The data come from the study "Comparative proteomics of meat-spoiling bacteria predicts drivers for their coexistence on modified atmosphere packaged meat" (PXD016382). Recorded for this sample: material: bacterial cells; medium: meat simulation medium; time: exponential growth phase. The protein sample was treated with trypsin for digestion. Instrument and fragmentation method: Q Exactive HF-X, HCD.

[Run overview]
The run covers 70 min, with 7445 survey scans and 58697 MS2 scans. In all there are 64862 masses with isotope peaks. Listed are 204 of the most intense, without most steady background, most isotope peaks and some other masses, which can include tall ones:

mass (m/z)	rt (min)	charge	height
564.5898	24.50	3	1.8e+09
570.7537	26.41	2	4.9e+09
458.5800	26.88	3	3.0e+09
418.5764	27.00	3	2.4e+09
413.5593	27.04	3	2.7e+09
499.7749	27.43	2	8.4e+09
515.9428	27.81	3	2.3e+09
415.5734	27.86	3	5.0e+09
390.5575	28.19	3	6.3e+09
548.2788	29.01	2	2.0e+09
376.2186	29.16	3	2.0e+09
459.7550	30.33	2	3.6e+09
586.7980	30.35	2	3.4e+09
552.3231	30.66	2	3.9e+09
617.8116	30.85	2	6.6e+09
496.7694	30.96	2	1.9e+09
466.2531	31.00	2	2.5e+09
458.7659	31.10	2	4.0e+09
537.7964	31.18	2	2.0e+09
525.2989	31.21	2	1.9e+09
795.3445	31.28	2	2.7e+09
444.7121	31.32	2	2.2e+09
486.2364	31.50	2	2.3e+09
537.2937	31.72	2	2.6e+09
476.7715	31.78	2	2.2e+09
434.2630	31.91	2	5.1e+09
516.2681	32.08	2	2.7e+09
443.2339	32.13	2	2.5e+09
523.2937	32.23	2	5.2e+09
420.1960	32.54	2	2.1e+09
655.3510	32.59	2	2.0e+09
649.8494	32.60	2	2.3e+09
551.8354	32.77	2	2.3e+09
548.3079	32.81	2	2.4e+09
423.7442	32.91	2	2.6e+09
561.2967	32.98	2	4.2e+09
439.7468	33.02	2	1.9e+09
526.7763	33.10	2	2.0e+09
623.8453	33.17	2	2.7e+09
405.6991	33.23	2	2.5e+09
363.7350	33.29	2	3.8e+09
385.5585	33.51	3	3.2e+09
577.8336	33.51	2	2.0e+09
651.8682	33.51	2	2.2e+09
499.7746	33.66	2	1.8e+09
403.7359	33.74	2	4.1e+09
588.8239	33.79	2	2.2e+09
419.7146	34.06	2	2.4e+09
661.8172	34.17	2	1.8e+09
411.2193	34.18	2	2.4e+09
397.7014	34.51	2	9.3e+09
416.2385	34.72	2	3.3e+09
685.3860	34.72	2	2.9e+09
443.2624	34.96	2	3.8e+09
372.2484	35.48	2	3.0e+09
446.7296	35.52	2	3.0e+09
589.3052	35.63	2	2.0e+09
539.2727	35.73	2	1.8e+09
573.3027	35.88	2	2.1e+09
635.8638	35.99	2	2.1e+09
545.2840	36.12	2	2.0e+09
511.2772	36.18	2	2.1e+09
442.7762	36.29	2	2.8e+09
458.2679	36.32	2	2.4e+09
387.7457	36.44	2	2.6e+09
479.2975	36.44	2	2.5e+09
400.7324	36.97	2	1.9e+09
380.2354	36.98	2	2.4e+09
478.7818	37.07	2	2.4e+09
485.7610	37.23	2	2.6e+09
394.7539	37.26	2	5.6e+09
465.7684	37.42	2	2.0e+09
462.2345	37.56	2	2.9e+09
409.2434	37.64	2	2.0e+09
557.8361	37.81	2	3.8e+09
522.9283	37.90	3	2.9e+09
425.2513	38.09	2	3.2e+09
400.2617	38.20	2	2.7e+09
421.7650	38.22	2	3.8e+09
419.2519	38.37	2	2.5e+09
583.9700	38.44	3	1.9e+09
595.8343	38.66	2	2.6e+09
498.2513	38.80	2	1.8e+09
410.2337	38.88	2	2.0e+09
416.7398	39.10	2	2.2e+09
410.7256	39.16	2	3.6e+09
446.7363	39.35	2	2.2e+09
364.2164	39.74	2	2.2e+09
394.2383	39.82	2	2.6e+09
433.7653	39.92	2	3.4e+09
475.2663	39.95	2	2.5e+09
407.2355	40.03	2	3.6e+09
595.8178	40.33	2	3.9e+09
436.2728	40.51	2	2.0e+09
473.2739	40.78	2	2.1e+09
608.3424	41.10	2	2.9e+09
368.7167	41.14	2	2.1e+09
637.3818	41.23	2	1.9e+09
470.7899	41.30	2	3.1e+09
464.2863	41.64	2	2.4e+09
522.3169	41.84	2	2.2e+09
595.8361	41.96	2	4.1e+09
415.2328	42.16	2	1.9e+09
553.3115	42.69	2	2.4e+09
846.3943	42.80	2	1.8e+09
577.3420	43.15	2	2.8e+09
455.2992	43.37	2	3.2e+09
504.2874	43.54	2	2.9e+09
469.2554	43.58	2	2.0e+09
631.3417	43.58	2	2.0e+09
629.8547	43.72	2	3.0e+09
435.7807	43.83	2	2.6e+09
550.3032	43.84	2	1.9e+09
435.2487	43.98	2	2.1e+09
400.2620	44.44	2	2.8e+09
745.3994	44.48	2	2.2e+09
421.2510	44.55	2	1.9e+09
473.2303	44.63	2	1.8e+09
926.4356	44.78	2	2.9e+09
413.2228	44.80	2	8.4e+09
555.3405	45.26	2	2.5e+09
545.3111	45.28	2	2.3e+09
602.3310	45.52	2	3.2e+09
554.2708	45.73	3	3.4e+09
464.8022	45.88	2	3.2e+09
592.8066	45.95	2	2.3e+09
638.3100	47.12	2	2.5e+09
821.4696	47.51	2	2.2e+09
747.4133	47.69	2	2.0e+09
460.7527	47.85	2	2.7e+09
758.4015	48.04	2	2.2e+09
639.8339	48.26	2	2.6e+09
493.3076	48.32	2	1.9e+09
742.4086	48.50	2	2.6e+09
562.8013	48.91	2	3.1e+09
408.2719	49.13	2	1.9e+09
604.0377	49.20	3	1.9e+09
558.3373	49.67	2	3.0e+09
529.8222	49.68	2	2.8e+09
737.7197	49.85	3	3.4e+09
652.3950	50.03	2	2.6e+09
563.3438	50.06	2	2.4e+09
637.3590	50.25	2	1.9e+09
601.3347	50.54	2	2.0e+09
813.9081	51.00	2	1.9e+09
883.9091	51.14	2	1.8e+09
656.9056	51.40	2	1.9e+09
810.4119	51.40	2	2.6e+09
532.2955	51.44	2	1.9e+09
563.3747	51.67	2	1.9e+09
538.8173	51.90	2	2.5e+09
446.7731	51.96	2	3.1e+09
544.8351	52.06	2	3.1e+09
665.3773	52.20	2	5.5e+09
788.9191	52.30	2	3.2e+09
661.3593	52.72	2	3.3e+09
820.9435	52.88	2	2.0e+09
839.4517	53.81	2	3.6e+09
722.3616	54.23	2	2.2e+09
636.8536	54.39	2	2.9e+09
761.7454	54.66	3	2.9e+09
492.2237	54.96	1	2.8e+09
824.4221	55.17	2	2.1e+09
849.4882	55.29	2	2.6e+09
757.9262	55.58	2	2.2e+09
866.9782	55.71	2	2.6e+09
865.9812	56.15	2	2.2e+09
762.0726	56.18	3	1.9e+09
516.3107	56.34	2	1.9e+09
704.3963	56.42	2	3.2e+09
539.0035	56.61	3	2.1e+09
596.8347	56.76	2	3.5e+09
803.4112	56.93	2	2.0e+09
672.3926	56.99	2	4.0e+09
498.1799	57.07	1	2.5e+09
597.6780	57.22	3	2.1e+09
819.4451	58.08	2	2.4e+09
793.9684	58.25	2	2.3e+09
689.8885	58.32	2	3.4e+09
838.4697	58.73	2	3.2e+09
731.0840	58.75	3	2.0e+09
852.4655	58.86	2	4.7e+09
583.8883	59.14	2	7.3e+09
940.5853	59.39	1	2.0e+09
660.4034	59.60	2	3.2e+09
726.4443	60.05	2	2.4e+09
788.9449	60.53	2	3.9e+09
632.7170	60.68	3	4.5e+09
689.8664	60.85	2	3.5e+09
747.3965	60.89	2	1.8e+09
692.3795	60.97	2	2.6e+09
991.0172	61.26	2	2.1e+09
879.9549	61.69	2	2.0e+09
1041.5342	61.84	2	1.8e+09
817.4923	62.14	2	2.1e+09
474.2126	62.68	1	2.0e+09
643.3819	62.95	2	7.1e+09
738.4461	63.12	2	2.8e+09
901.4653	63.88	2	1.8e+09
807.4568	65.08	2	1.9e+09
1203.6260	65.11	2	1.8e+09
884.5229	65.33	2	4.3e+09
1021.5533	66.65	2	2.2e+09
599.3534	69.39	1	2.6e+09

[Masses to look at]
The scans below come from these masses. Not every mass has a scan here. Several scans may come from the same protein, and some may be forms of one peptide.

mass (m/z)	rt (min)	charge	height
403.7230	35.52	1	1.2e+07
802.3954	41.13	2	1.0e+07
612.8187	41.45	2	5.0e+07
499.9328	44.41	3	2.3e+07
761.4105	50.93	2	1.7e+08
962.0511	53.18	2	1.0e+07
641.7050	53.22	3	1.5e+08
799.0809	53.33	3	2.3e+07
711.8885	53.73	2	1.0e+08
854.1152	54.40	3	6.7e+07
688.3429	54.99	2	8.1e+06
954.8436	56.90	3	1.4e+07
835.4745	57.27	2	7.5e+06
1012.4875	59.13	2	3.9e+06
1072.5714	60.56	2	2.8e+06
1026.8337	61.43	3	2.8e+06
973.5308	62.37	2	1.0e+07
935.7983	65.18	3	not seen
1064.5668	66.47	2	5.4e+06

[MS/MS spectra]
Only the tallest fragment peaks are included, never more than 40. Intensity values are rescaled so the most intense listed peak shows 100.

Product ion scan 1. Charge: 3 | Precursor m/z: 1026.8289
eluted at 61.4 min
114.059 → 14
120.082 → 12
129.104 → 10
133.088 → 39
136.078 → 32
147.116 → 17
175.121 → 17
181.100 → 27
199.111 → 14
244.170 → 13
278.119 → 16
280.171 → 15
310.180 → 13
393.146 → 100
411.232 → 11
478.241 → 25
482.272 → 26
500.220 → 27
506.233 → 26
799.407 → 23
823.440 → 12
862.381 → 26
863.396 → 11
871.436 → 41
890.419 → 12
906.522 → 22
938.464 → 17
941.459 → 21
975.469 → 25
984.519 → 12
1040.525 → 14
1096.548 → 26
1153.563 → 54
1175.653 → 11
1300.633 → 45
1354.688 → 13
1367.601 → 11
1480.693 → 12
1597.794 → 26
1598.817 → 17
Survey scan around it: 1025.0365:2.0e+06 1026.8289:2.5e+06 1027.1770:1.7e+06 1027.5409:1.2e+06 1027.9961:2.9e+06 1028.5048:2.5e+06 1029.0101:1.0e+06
Assignment: YNDIPTWDYAQLPTVFGGTDQNVATYK picked at isotope +1, 0.90
Peaks accounted for: 120.082 immonium F | 129.104 y1-H2O | 136.078 immonium Y | 147.116 y1 | 181.100 int PT-H2O | 199.111 int PT | 278.119 b2 | 310.180 y2 | 393.146 b3 | 411.232 y3 | 482.272 y4 | 500.220 int PTWD | 506.233 b4 | 799.407 y15(2+) | 823.440 y7 | 890.419 b7 | 938.464 y8 | 1096.548 y10 | 1153.563 y11 | 1300.633 y12 | 1367.601 b11 | 1480.693 b12 | 1597.794 y15

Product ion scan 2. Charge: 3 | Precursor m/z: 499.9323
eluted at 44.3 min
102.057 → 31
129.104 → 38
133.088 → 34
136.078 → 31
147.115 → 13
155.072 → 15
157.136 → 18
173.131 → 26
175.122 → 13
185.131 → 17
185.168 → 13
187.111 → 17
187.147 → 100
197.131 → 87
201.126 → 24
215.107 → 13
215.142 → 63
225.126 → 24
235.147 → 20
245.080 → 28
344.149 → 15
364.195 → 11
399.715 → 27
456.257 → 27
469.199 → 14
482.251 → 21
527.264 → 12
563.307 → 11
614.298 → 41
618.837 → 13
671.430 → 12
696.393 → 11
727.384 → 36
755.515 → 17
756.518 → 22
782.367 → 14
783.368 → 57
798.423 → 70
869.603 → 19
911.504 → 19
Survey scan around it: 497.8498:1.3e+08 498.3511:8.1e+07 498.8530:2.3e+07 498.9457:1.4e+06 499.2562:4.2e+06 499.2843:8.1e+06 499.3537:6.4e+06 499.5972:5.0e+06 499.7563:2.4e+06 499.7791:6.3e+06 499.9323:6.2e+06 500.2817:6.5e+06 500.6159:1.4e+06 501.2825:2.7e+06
Assignment: ELEDVIALSHQDK picked at isotope +1, 0.99
Peaks accounted for: 102.057 a1 | 129.104 y1-H2O | 147.115 y1 | 215.142 a2 | 225.126 b2-H2O | 344.149 int EDV | 364.195 y6(2+) | 399.715 y7(2+) | 456.257 y8(2+) | 469.199 b4-H2O | 527.264 y4 | 563.307 y10(2+) | 614.298 y5 | 727.384 y6 | 798.423 y7 | 911.504 y8

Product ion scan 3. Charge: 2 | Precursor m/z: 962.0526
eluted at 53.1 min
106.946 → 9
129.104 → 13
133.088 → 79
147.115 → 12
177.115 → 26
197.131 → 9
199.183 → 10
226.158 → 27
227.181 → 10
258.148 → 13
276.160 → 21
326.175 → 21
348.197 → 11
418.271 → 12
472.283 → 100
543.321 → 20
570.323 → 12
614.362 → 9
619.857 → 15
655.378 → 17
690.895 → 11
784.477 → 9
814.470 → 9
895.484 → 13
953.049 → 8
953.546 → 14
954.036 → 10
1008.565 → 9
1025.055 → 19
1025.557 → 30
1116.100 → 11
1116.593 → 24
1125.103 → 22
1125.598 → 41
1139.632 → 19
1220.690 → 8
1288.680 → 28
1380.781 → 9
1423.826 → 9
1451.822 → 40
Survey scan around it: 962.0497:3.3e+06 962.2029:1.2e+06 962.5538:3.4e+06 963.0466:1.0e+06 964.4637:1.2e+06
Assignment: RPGYINLPIDVAAAPVEK, 0.90
Peaks accounted for: 129.104 y1-H2O | 147.115 y1 | 197.131 int PV | 258.148 y2-H2O | 276.160 y2 | 326.175 int PID | 472.283 y4 | 543.321 y5 | 570.323 b10(2+) | 614.362 y6 | 619.857 b11(2+) | 655.378 b12(2+) | 690.895 b13(2+) | 814.470 b7 | 953.049 prec-H2O(2+) | 953.546 prec-NH3(2+) | 1139.632 b10 | 1220.690 b11-H2O | 1380.781 b13 | 1423.826 a14 | 1451.822 b14

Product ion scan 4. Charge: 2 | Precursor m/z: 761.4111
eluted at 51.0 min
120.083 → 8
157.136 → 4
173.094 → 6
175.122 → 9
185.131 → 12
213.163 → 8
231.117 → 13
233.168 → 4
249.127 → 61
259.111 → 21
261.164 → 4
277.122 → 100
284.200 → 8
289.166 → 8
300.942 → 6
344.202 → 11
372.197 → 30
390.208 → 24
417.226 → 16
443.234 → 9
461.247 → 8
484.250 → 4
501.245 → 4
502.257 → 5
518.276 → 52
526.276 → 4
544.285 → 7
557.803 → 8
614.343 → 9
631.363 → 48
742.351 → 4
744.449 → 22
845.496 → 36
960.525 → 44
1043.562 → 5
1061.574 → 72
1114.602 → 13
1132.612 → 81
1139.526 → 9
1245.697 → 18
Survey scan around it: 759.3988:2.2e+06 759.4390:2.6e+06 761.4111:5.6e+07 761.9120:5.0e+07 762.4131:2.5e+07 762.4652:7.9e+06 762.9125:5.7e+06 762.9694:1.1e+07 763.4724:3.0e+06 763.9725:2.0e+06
Assignment: EFIATDTLLTQNR, 0.99
Peaks accounted for: 120.083 immonium F | 157.136 int IA-CO | 173.094 int AT | 175.122 y1 | 185.131 int IA | 233.168 int FI-CO | 249.127 a2 | 259.111 b2-H2O | 261.164 int FI | 277.122 b2 | 289.166 y2 | 372.197 b3-H2O | 390.208 b3 | 417.226 y3 | 443.234 b4-H2O | 461.247 b4 | 501.245 y4-NH3 | 518.276 y4 | 544.285 b5-H2O | 557.803 y10-H2O(2+) | 614.343 y11-H2O(2+) | 631.363 y5 | 744.449 y6 | 845.496 y7 | 960.525 y8 | 1043.562 y9-H2O | 1061.574 y9 | 1114.602 y10-H2O | 1132.612 y10 | 1245.697 y11

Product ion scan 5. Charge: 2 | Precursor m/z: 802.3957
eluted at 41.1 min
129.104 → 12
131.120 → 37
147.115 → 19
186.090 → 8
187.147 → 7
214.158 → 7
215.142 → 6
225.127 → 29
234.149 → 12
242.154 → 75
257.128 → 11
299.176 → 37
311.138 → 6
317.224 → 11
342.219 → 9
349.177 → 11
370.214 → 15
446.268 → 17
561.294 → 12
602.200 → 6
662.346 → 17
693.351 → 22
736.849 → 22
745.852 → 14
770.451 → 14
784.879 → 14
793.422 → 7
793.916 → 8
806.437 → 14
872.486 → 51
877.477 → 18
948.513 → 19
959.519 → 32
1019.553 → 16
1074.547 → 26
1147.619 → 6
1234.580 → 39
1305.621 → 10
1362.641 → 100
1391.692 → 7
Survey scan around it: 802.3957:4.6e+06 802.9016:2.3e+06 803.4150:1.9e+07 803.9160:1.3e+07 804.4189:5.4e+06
Assignment: IQGAC(cam)DSPLTDEGIK, 0.99
Peaks accounted for: 129.104 y1-H2O | 147.115 y1 | 186.090 int QG | 187.147 int LT-CO | 214.158 a2 | 215.142 int LT | 225.127 b2-NH3 | 242.154 b2 | 257.128 int QGA | 299.176 b3 | 317.224 y3 | 342.219 a4 | 370.214 b4 | 446.268 y4 | 561.294 y5 | 662.346 y6 | 736.849 y14-H2O(2+) | 745.852 y14(2+) | 872.486 y8 | 959.519 y9 | 1074.547 y10 | 1234.580 y11 | 1305.621 y12 | 1362.641 y13

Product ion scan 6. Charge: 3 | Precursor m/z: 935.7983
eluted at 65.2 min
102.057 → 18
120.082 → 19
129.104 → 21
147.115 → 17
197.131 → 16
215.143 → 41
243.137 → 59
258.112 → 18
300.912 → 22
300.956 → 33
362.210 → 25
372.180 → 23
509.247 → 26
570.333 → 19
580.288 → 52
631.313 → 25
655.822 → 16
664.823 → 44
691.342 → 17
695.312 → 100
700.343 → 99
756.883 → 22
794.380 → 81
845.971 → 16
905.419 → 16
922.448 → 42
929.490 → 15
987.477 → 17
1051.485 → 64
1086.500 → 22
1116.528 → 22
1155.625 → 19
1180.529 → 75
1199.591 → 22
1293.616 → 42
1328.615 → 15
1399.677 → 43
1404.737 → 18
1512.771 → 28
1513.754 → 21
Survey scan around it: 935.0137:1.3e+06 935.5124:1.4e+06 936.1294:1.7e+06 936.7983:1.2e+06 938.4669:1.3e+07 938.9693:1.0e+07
Assignment: EIEDDVEKQIEAILEEQVDAM(ox)NTK, 0.98
Peaks accounted for: 102.057 a1 | 129.104 y1-H2O | 147.115 y1 | 215.143 a2 | 243.137 b2 | 258.112 int EQ | 362.210 y3 | 372.180 b3 | 509.247 y4 | 580.288 y5 | 631.313 y6-CH4SO | 655.822 b11-H2O(2+) | 664.823 b11(2+) | 691.342 b12-H2O(2+) | 695.312 y6 | 700.343 b12(2+) | 756.883 b13(2+) | 794.380 y7 | 905.419 y8-NH3 | 922.448 y8 | 1051.485 y9 | 1086.500 b9 | 1116.528 y10-CH4SO | 1180.529 y10 | 1199.591 b10 | 1293.616 y11 | 1399.677 b12 | 1512.771 b13

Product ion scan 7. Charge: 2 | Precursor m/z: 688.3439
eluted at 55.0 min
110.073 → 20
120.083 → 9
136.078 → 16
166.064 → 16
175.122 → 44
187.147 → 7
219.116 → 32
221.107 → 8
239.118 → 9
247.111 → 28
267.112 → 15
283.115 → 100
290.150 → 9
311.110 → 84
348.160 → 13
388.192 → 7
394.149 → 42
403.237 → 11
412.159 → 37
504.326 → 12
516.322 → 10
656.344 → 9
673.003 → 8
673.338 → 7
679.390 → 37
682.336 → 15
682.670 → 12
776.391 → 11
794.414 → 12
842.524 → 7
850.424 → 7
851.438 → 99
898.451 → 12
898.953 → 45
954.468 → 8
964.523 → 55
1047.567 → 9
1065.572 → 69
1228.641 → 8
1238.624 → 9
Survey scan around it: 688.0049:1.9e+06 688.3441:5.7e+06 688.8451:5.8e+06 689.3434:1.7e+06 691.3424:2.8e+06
Assignment: M(ox)YTIGDYLLDR, 0.99
Peaks accounted for: 136.078 immonium Y | 175.122 y1 | 247.111 b2-CH4SO | 283.115 a2 | 290.150 y2 | 311.110 b2 | 348.160 b3-CH4SO | 394.149 b3-H2O | 403.237 y3 | 412.159 b3 | 516.322 y4 | 656.344 prec-CH4SO(2+) | 679.390 y5 | 794.414 y6 | 851.438 y7 | 964.523 y8 | 1047.567 y9-H2O | 1065.572 y9 | 1228.641 y10

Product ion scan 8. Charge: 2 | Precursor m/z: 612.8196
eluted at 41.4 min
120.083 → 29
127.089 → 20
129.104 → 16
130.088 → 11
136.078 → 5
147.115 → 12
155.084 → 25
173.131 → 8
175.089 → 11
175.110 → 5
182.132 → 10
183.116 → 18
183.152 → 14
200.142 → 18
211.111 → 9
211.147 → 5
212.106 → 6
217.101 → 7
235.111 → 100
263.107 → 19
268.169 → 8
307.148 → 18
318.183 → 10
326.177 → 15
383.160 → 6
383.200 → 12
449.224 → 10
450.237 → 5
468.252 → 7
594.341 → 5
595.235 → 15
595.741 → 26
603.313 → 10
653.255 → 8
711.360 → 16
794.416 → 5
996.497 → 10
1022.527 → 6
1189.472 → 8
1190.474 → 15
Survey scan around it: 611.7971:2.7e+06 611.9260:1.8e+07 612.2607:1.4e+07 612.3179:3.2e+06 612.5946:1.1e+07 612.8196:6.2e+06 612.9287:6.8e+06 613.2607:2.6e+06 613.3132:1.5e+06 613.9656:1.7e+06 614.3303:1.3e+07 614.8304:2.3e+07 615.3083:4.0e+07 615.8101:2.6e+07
Assignment: QVDGIVYMGNK picked at isotope +1, 0.90
Peaks accounted for: 129.104 y1-H2O | 130.088 y1-NH3 | 136.078 immonium Y | 147.115 y1 | 200.142 a2 | 211.111 b2-NH3 | 318.183 y3 | 383.160 b4-NH3 | 449.224 y4 | 603.313 prec-H2O(2+) | 711.360 y6 | 996.497 y9

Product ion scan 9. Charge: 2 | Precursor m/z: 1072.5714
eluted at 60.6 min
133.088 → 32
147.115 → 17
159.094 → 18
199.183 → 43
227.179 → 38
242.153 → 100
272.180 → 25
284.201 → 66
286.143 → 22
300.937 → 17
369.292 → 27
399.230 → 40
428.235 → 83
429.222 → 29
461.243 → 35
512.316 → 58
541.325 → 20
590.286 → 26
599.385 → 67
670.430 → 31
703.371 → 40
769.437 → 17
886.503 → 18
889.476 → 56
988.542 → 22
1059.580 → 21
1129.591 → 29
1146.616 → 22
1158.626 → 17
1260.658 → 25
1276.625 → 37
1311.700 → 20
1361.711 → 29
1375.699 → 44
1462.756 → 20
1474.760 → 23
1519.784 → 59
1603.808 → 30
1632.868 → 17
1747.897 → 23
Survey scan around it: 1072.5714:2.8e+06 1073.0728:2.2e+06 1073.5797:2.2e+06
Assignment: LQWIEVVM(ox)DQTDAPELLK, 0.99
Peaks accounted for: 147.115 y1 | 159.094 immonium W | 242.153 b2 | 428.235 b3 | 429.222 int WIE | 541.325 b4 | 599.385 y5 | 769.437 b6 | 886.503 y8 | 1129.591 y10 | 1276.625 y11 | 1311.700 y12-CH4SO | 1375.699 y12 | 1474.760 y13 | 1603.808 y14
Another precursor seems to contribute: IIGIDLGTTNSAVSVLEGGEAK, 2+, precursor 1072.59. Ions: 227.179 b2 | 284.201 b3 | 461.243 y5 | 512.316 b5 | 590.286 y6 | 703.371 y7 | 889.476 y9 | 988.542 y10 | 1059.580 y11 | 1146.616 y12 | 1260.658 y13 | 1361.711 y14 | 1462.756 y15 | 1519.784 y16 | 1632.868 y17 | 1747.897 y18

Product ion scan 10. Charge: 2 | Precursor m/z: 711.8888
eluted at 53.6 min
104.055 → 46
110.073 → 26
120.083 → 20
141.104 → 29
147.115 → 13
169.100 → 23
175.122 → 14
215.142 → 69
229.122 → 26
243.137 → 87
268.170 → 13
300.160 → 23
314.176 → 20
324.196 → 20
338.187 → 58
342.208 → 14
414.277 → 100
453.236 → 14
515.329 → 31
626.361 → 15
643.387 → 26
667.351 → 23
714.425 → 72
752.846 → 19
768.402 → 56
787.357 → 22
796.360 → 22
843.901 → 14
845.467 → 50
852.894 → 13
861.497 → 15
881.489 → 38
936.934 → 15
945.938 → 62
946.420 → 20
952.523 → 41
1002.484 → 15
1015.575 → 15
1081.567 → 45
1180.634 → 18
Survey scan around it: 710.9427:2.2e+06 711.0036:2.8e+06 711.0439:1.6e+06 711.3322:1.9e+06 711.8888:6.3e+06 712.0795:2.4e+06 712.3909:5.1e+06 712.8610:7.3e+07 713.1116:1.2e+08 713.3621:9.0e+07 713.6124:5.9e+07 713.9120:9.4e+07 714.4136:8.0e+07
Assignment: ELVEALTTIDYR, 0.99
Peaks accounted for: 175.122 y1 | 215.142 a2 | 243.137 b2 | 300.160 int VEA | 314.176 int EAL | 324.196 b3-H2O | 338.187 y2 | 342.208 b3 | 667.351 y5 | 768.402 y6 | 881.489 y7 | 952.523 y8 | 1081.567 y9 | 1180.634 y10

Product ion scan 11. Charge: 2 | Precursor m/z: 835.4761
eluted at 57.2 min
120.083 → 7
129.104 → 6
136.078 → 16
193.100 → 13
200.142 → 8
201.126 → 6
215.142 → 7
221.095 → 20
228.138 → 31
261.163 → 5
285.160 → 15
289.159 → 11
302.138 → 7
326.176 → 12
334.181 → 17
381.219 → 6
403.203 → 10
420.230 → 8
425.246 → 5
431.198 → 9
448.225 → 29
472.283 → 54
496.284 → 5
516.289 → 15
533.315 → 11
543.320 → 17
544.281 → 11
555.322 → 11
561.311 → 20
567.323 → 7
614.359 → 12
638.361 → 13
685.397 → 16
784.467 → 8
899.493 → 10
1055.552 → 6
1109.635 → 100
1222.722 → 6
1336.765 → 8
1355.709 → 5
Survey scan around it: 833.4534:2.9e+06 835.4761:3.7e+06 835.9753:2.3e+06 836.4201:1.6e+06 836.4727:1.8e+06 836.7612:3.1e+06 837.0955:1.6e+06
Against scan 3, the neutral mass is about 253.15 Da lighter. Recurring here: scan 3's y4, y5 and y6. Moved by the same mass: that scan's b7 to 561.311 (b5 here).
Assignment: GYINLPIDVAAAPVEK, 0.99
Peaks accounted for: 129.104 y1-H2O | 136.078 immonium Y | 193.100 a2 | 200.142 int IN-CO | 221.095 b2 | 228.138 int IN | 326.176 int PID | 334.181 b3 | 420.230 a4 | 425.246 int PIDV | 431.198 b4-NH3 | 448.225 b4 | 472.283 y4 | 496.284 int PIDVA | 533.315 a5 | 543.320 y5 | 544.281 b5-NH3 | 555.322 y11(2+) | 561.311 b5 | 567.323 int PIDVAA | 614.359 y6 | 685.397 y7 | 784.467 y8 | 899.493 y9 | 1109.635 y11 | 1222.722 y12 | 1336.765 y13

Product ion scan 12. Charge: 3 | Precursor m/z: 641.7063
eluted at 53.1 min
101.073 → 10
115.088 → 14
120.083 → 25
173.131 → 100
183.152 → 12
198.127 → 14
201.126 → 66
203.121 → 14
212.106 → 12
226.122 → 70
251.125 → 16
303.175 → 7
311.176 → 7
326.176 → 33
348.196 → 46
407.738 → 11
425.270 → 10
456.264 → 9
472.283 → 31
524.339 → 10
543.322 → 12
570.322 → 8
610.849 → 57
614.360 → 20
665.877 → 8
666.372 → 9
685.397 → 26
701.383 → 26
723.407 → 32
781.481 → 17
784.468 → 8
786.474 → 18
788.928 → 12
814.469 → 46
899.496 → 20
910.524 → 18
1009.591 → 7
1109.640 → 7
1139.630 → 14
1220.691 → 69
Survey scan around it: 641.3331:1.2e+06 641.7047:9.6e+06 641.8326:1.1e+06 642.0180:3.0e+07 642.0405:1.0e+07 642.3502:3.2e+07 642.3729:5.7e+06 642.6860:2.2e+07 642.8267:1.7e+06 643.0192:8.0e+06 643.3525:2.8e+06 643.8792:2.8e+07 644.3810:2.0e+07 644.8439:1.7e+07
The same neutral mass as scan 3, at another charge and at about the same time. Recurring here: that scan's b7, b10, b10(2+), y4, y5 and y6.
Assignment: RPGYINLPIDVAAAPVEK, 0.99
Peaks accounted for: 311.176 int AAAP | 326.176 int PID | 407.738 b7(2+) | 456.264 b8(2+) | 472.283 y4 | 543.322 y5 | 570.322 b10(2+) | 610.849 b11-H2O(2+) | 614.360 y6 | 685.397 y7 | 701.383 b6 | 784.468 y8 | 786.474 a7 | 814.469 b7 | 899.496 y9 | 1109.640 y11 | 1139.630 b10 | 1220.691 b11-H2O
Another precursor seems to contribute: TVFMPQPNVESAVVHLR, 3+, precursor 642.02. Ions: 201.126 b2 | 348.196 b3 | 425.270 y3 | 524.339 y4 | 781.481 y7 | 910.524 y8 | 1009.591 y9

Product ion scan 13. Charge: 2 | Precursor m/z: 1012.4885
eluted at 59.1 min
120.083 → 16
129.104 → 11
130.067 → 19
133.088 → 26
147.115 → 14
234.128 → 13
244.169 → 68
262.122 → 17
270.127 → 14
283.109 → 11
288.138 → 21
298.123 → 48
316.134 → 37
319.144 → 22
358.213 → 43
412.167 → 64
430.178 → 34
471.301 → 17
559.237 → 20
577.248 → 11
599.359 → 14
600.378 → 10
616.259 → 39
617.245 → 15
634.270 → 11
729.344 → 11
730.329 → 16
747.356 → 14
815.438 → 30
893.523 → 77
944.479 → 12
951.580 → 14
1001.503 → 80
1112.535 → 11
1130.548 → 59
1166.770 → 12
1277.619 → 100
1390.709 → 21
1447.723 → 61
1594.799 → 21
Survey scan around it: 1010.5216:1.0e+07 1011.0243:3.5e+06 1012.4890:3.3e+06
Assignment: EWNFGLFEGESEQLNPK, 0.99
Peaks accounted for: 120.083 immonium F | 129.104 y1-H2O | 147.115 y1 | 234.128 int NF-CO | 244.169 y2 | 262.122 int NF | 288.138 a2 | 298.123 b2-H2O | 316.134 b2 | 319.144 int NFG | 358.213 y3 | 412.167 b3-H2O | 430.178 b3 | 471.301 y4 | 559.237 b4-H2O | 577.248 b4 | 599.359 y5 | 616.259 b5-H2O | 617.245 b5-NH3 | 634.270 b5 | 729.344 b6-H2O | 730.329 b6-NH3 | 747.356 b6 | 815.438 y7 | 944.479 y8 | 1001.503 y9 | 1112.535 y10-H2O | 1130.548 y10 | 1277.619 y11 | 1390.709 y12 | 1447.723 y13 | 1594.799 y14

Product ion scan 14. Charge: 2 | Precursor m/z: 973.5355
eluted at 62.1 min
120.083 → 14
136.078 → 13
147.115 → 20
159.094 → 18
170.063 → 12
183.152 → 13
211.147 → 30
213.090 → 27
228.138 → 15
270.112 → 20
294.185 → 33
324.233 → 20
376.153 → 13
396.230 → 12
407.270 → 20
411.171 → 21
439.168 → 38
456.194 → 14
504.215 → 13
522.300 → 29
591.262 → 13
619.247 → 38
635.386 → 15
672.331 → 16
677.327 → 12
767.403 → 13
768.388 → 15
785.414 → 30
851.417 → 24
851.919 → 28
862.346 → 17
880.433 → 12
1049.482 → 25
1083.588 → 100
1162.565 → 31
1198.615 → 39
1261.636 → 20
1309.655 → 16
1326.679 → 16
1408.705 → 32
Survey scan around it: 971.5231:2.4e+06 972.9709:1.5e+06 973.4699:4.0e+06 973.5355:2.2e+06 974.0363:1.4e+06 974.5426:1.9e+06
Assignment: LTPLIFVINNN(-nh3)GYTVER, 0.10; else LTPLIFVIN(-nh3)NNGYTVER, 0.10; else LTPLIFVINN(-nh3)NGYTVER, 0.10; else another sequence or form, 0.70
Peaks accounted for, assuming the first: 120.083 immonium F | 136.078 immonium Y | 294.185 b3-H2O | 407.270 b4-H2O | 1049.482 y9 | 1162.565 y10 | 1261.636 y11 | 1408.705 y12

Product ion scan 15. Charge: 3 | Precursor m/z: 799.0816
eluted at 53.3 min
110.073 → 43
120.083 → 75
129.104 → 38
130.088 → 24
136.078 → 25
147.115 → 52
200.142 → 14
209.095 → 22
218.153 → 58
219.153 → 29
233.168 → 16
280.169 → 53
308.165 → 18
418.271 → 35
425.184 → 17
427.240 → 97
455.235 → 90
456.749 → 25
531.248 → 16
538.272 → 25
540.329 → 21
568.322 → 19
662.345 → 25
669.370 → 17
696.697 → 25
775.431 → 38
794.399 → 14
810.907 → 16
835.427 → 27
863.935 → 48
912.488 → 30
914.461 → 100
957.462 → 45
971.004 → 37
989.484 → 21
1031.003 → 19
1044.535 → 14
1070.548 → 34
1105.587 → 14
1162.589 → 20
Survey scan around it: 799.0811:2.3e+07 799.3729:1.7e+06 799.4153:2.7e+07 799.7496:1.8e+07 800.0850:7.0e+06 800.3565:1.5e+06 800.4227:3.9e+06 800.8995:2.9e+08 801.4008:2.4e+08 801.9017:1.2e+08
Assignment: (pyro)-QPVFITGHEIQSYHLEDTVAK, 0.99
Peaks accounted for: 110.073 immonium H | 120.083 immonium F | 129.104 y1-H2O | 130.088 y1-NH3 | 136.078 immonium Y | 147.115 y1 | 200.142 y2-H2O | 209.095 b2 | 218.153 y2 | 280.169 a3 | 308.165 b3 | 418.271 y4 | 425.184 int TGHE | 427.240 a4 | 455.235 b4 | 456.749 y8(2+) | 540.329 a5 | 568.322 b5 | 662.345 y6 | 669.370 b6 | 696.697 y18(3+) | 775.431 y7 | 810.907 b14(2+) | 835.427 y14(2+) | 863.935 y15(2+) | 912.488 y8 | 914.461 y16(2+) | 971.004 y17(2+) | 989.484 b17(2+) | 1031.003 b18-H2O(2+) | 1044.535 y18(2+) | 1105.587 b10 | 1162.589 y10

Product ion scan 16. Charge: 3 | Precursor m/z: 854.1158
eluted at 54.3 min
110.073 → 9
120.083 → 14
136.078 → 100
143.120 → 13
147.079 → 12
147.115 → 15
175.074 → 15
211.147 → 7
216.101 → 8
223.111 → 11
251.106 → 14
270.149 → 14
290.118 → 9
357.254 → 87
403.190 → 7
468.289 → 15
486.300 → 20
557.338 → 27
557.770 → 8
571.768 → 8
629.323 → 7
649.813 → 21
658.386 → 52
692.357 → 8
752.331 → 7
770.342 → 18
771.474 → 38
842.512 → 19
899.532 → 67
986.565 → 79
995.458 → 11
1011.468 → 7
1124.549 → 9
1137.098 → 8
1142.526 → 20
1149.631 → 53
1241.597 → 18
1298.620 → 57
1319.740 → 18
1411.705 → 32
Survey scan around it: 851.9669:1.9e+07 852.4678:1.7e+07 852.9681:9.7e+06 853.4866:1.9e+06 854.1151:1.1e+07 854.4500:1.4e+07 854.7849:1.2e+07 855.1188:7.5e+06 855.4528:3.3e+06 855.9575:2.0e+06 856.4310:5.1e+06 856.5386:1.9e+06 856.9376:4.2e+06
Assignment: SSIDETHPQFVGIYSGALTAEPLK, 0.99
Peaks accounted for: 110.073 immonium H | 120.083 immonium F | 136.078 immonium Y | 147.079 a2 | 147.115 y1 | 175.074 b2 | 211.147 int PL | 216.101 int SGA | 223.111 int YS-CO | 251.106 int YS | 270.149 b3-H2O | 357.254 y3 | 403.190 b4 | 468.289 y4-H2O | 486.300 y4 | 557.338 y5 | 571.768 b10(2+) | 649.813 b12(2+) | 658.386 y6 | 752.331 b7-H2O | 770.342 b7 | 771.474 y7 | 842.512 y8 | 899.532 y9 | 986.565 y10 | 995.458 b9 | 1137.098 y21(2+) | 1142.526 b10 | 1149.631 y11 | 1241.597 b11 | 1298.620 b12 | 1319.740 y13 | 1411.705 b13

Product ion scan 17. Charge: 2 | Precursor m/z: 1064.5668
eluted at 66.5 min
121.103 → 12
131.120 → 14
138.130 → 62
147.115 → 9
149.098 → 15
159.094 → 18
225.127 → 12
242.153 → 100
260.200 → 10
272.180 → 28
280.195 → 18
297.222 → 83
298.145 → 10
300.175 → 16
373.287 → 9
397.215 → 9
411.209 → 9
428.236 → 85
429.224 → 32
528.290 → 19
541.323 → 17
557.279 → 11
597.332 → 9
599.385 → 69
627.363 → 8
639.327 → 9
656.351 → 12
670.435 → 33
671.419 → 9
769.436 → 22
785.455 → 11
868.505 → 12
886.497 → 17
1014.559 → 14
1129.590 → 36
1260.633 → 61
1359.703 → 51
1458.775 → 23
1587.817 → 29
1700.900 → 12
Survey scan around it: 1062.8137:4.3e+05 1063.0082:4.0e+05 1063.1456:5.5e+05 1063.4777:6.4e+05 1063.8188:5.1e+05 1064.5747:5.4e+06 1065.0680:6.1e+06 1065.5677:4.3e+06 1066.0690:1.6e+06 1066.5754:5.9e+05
Relative to scan 9, this peptide measures about 16.01 Da lighter. Shared peaks include that scan's b2, b3, b4, b6, y1, y5, y8 and y10. Shifted by that mass: scan 9's y11 to 1260.633, y12 to 1359.703, y13 to 1458.775, y14 to 1587.817.
Assignment: LQWIEVVMDQTDAPELLK, 0.99
Peaks accounted for: 147.115 y1 | 159.094 immonium W | 225.127 b2-NH3 | 242.153 b2 | 260.200 y2 | 272.180 int WI-CO | 298.145 int APE | 300.175 int WI | 373.287 y3 | 411.209 b3-NH3 | 428.236 b3 | 528.290 int WIEV | 541.323 b4 | 557.279 int QWIE | 599.385 y5 | 769.436 b6 | 785.455 y7 | 868.505 b7 | 886.497 y8 | 1014.559 y9 | 1129.590 y10 | 1260.633 y11 | 1359.703 y12 | 1458.775 y13 | 1587.817 y14 | 1700.900 y15

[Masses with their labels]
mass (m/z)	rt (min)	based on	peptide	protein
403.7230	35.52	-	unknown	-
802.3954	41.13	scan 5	IQGAC(cam)DSPLTDEGIK	Histidine phosphatase family protein (A0A1D2LYI1)
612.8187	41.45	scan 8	QVDGIVYMGNK picked at isotope +1	ccpA
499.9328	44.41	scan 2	ELEDVIALSHQDK picked at isotope +1	mecA
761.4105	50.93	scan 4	EFIATDTLLTQNR	Alpha-keto-acid decarboxylase (A0A1D2L4T6)
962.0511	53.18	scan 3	RPGYINLPIDVAAAPVEK	Alpha-keto-acid decarboxylase (A0A1D2L4T6)
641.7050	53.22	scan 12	RPGYINLPIDVAAAPVEK	Alpha-keto-acid decarboxylase (A0A1D2L4T6)
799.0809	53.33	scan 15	(pyro)-QPVFITGHEIQSYHLEDTVAK	Alpha-keto-acid decarboxylase (A0A1D2L4T6)
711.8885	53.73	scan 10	ELVEALTTIDYR	Alpha-keto-acid decarboxylase (A0A1D2L4T6)
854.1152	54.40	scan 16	SSIDETHPQFVGIYSGALTAEPLK	Alpha-keto-acid decarboxylase (A0A1D2L4T6)
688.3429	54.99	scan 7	M(ox)YTIGDYLLDR	Alpha-keto-acid decarboxylase (A0A1D2L4T6)
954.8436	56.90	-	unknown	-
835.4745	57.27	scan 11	GYINLPIDVAAAPVEK	Alpha-keto-acid decarboxylase (A0A1D2L4T6)
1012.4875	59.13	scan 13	EWNFGLFEGESEQLNPK	Histidine phosphatase family protein (A0A1D2LYI1)
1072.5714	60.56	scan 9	LQWIEVVM(ox)DQTDAPELLK	Alpha-keto-acid decarboxylase (A0A1D2L4T6)
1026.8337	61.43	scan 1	YNDIPTWDYAQLPTVFGGTDQNVATYK picked at isotope +1	Alpha-keto-acid decarboxylase (A0A1D2L4T6)
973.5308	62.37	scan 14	LTPLIFVINNN(-nh3)GYTVER (only a guess)	Alpha-keto-acid decarboxylase (A0A1D2L4T6), if the peptide is right
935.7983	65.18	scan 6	EIEDDVEKQIEAILEEQVDAM(ox)NTK	mecA
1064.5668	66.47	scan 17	LQWIEVVMDQTDAPELLK	Alpha-keto-acid decarboxylase (A0A1D2L4T6)

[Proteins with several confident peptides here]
- Scans 1, 3, 4, 7, 9, 10, 11, 12, 15, 16 and 17: 9 peptides of Alpha-keto-acid decarboxylase (CNY62_05050, A0A1D2L4T6). These scans cover residues 1-11, 158-175, 205-225, 242-265, 320-331, 346-358, 472-498 and 519-536 of its 548 residues. Scan 14 may belong here too.
- Scans 2 and 6: 2 peptides of Adapter protein MecA (mecA, A0A1D2L7U5). These scans cover residues 102-125 and 140-152 of its 226 residues.
- Scans 5 and 13: 2 peptides of Histidine phosphatase family protein (BTBSAS_20032, A0A1D2LYI1). These scans cover residues 20-34 and 82-98 of its 193 residues.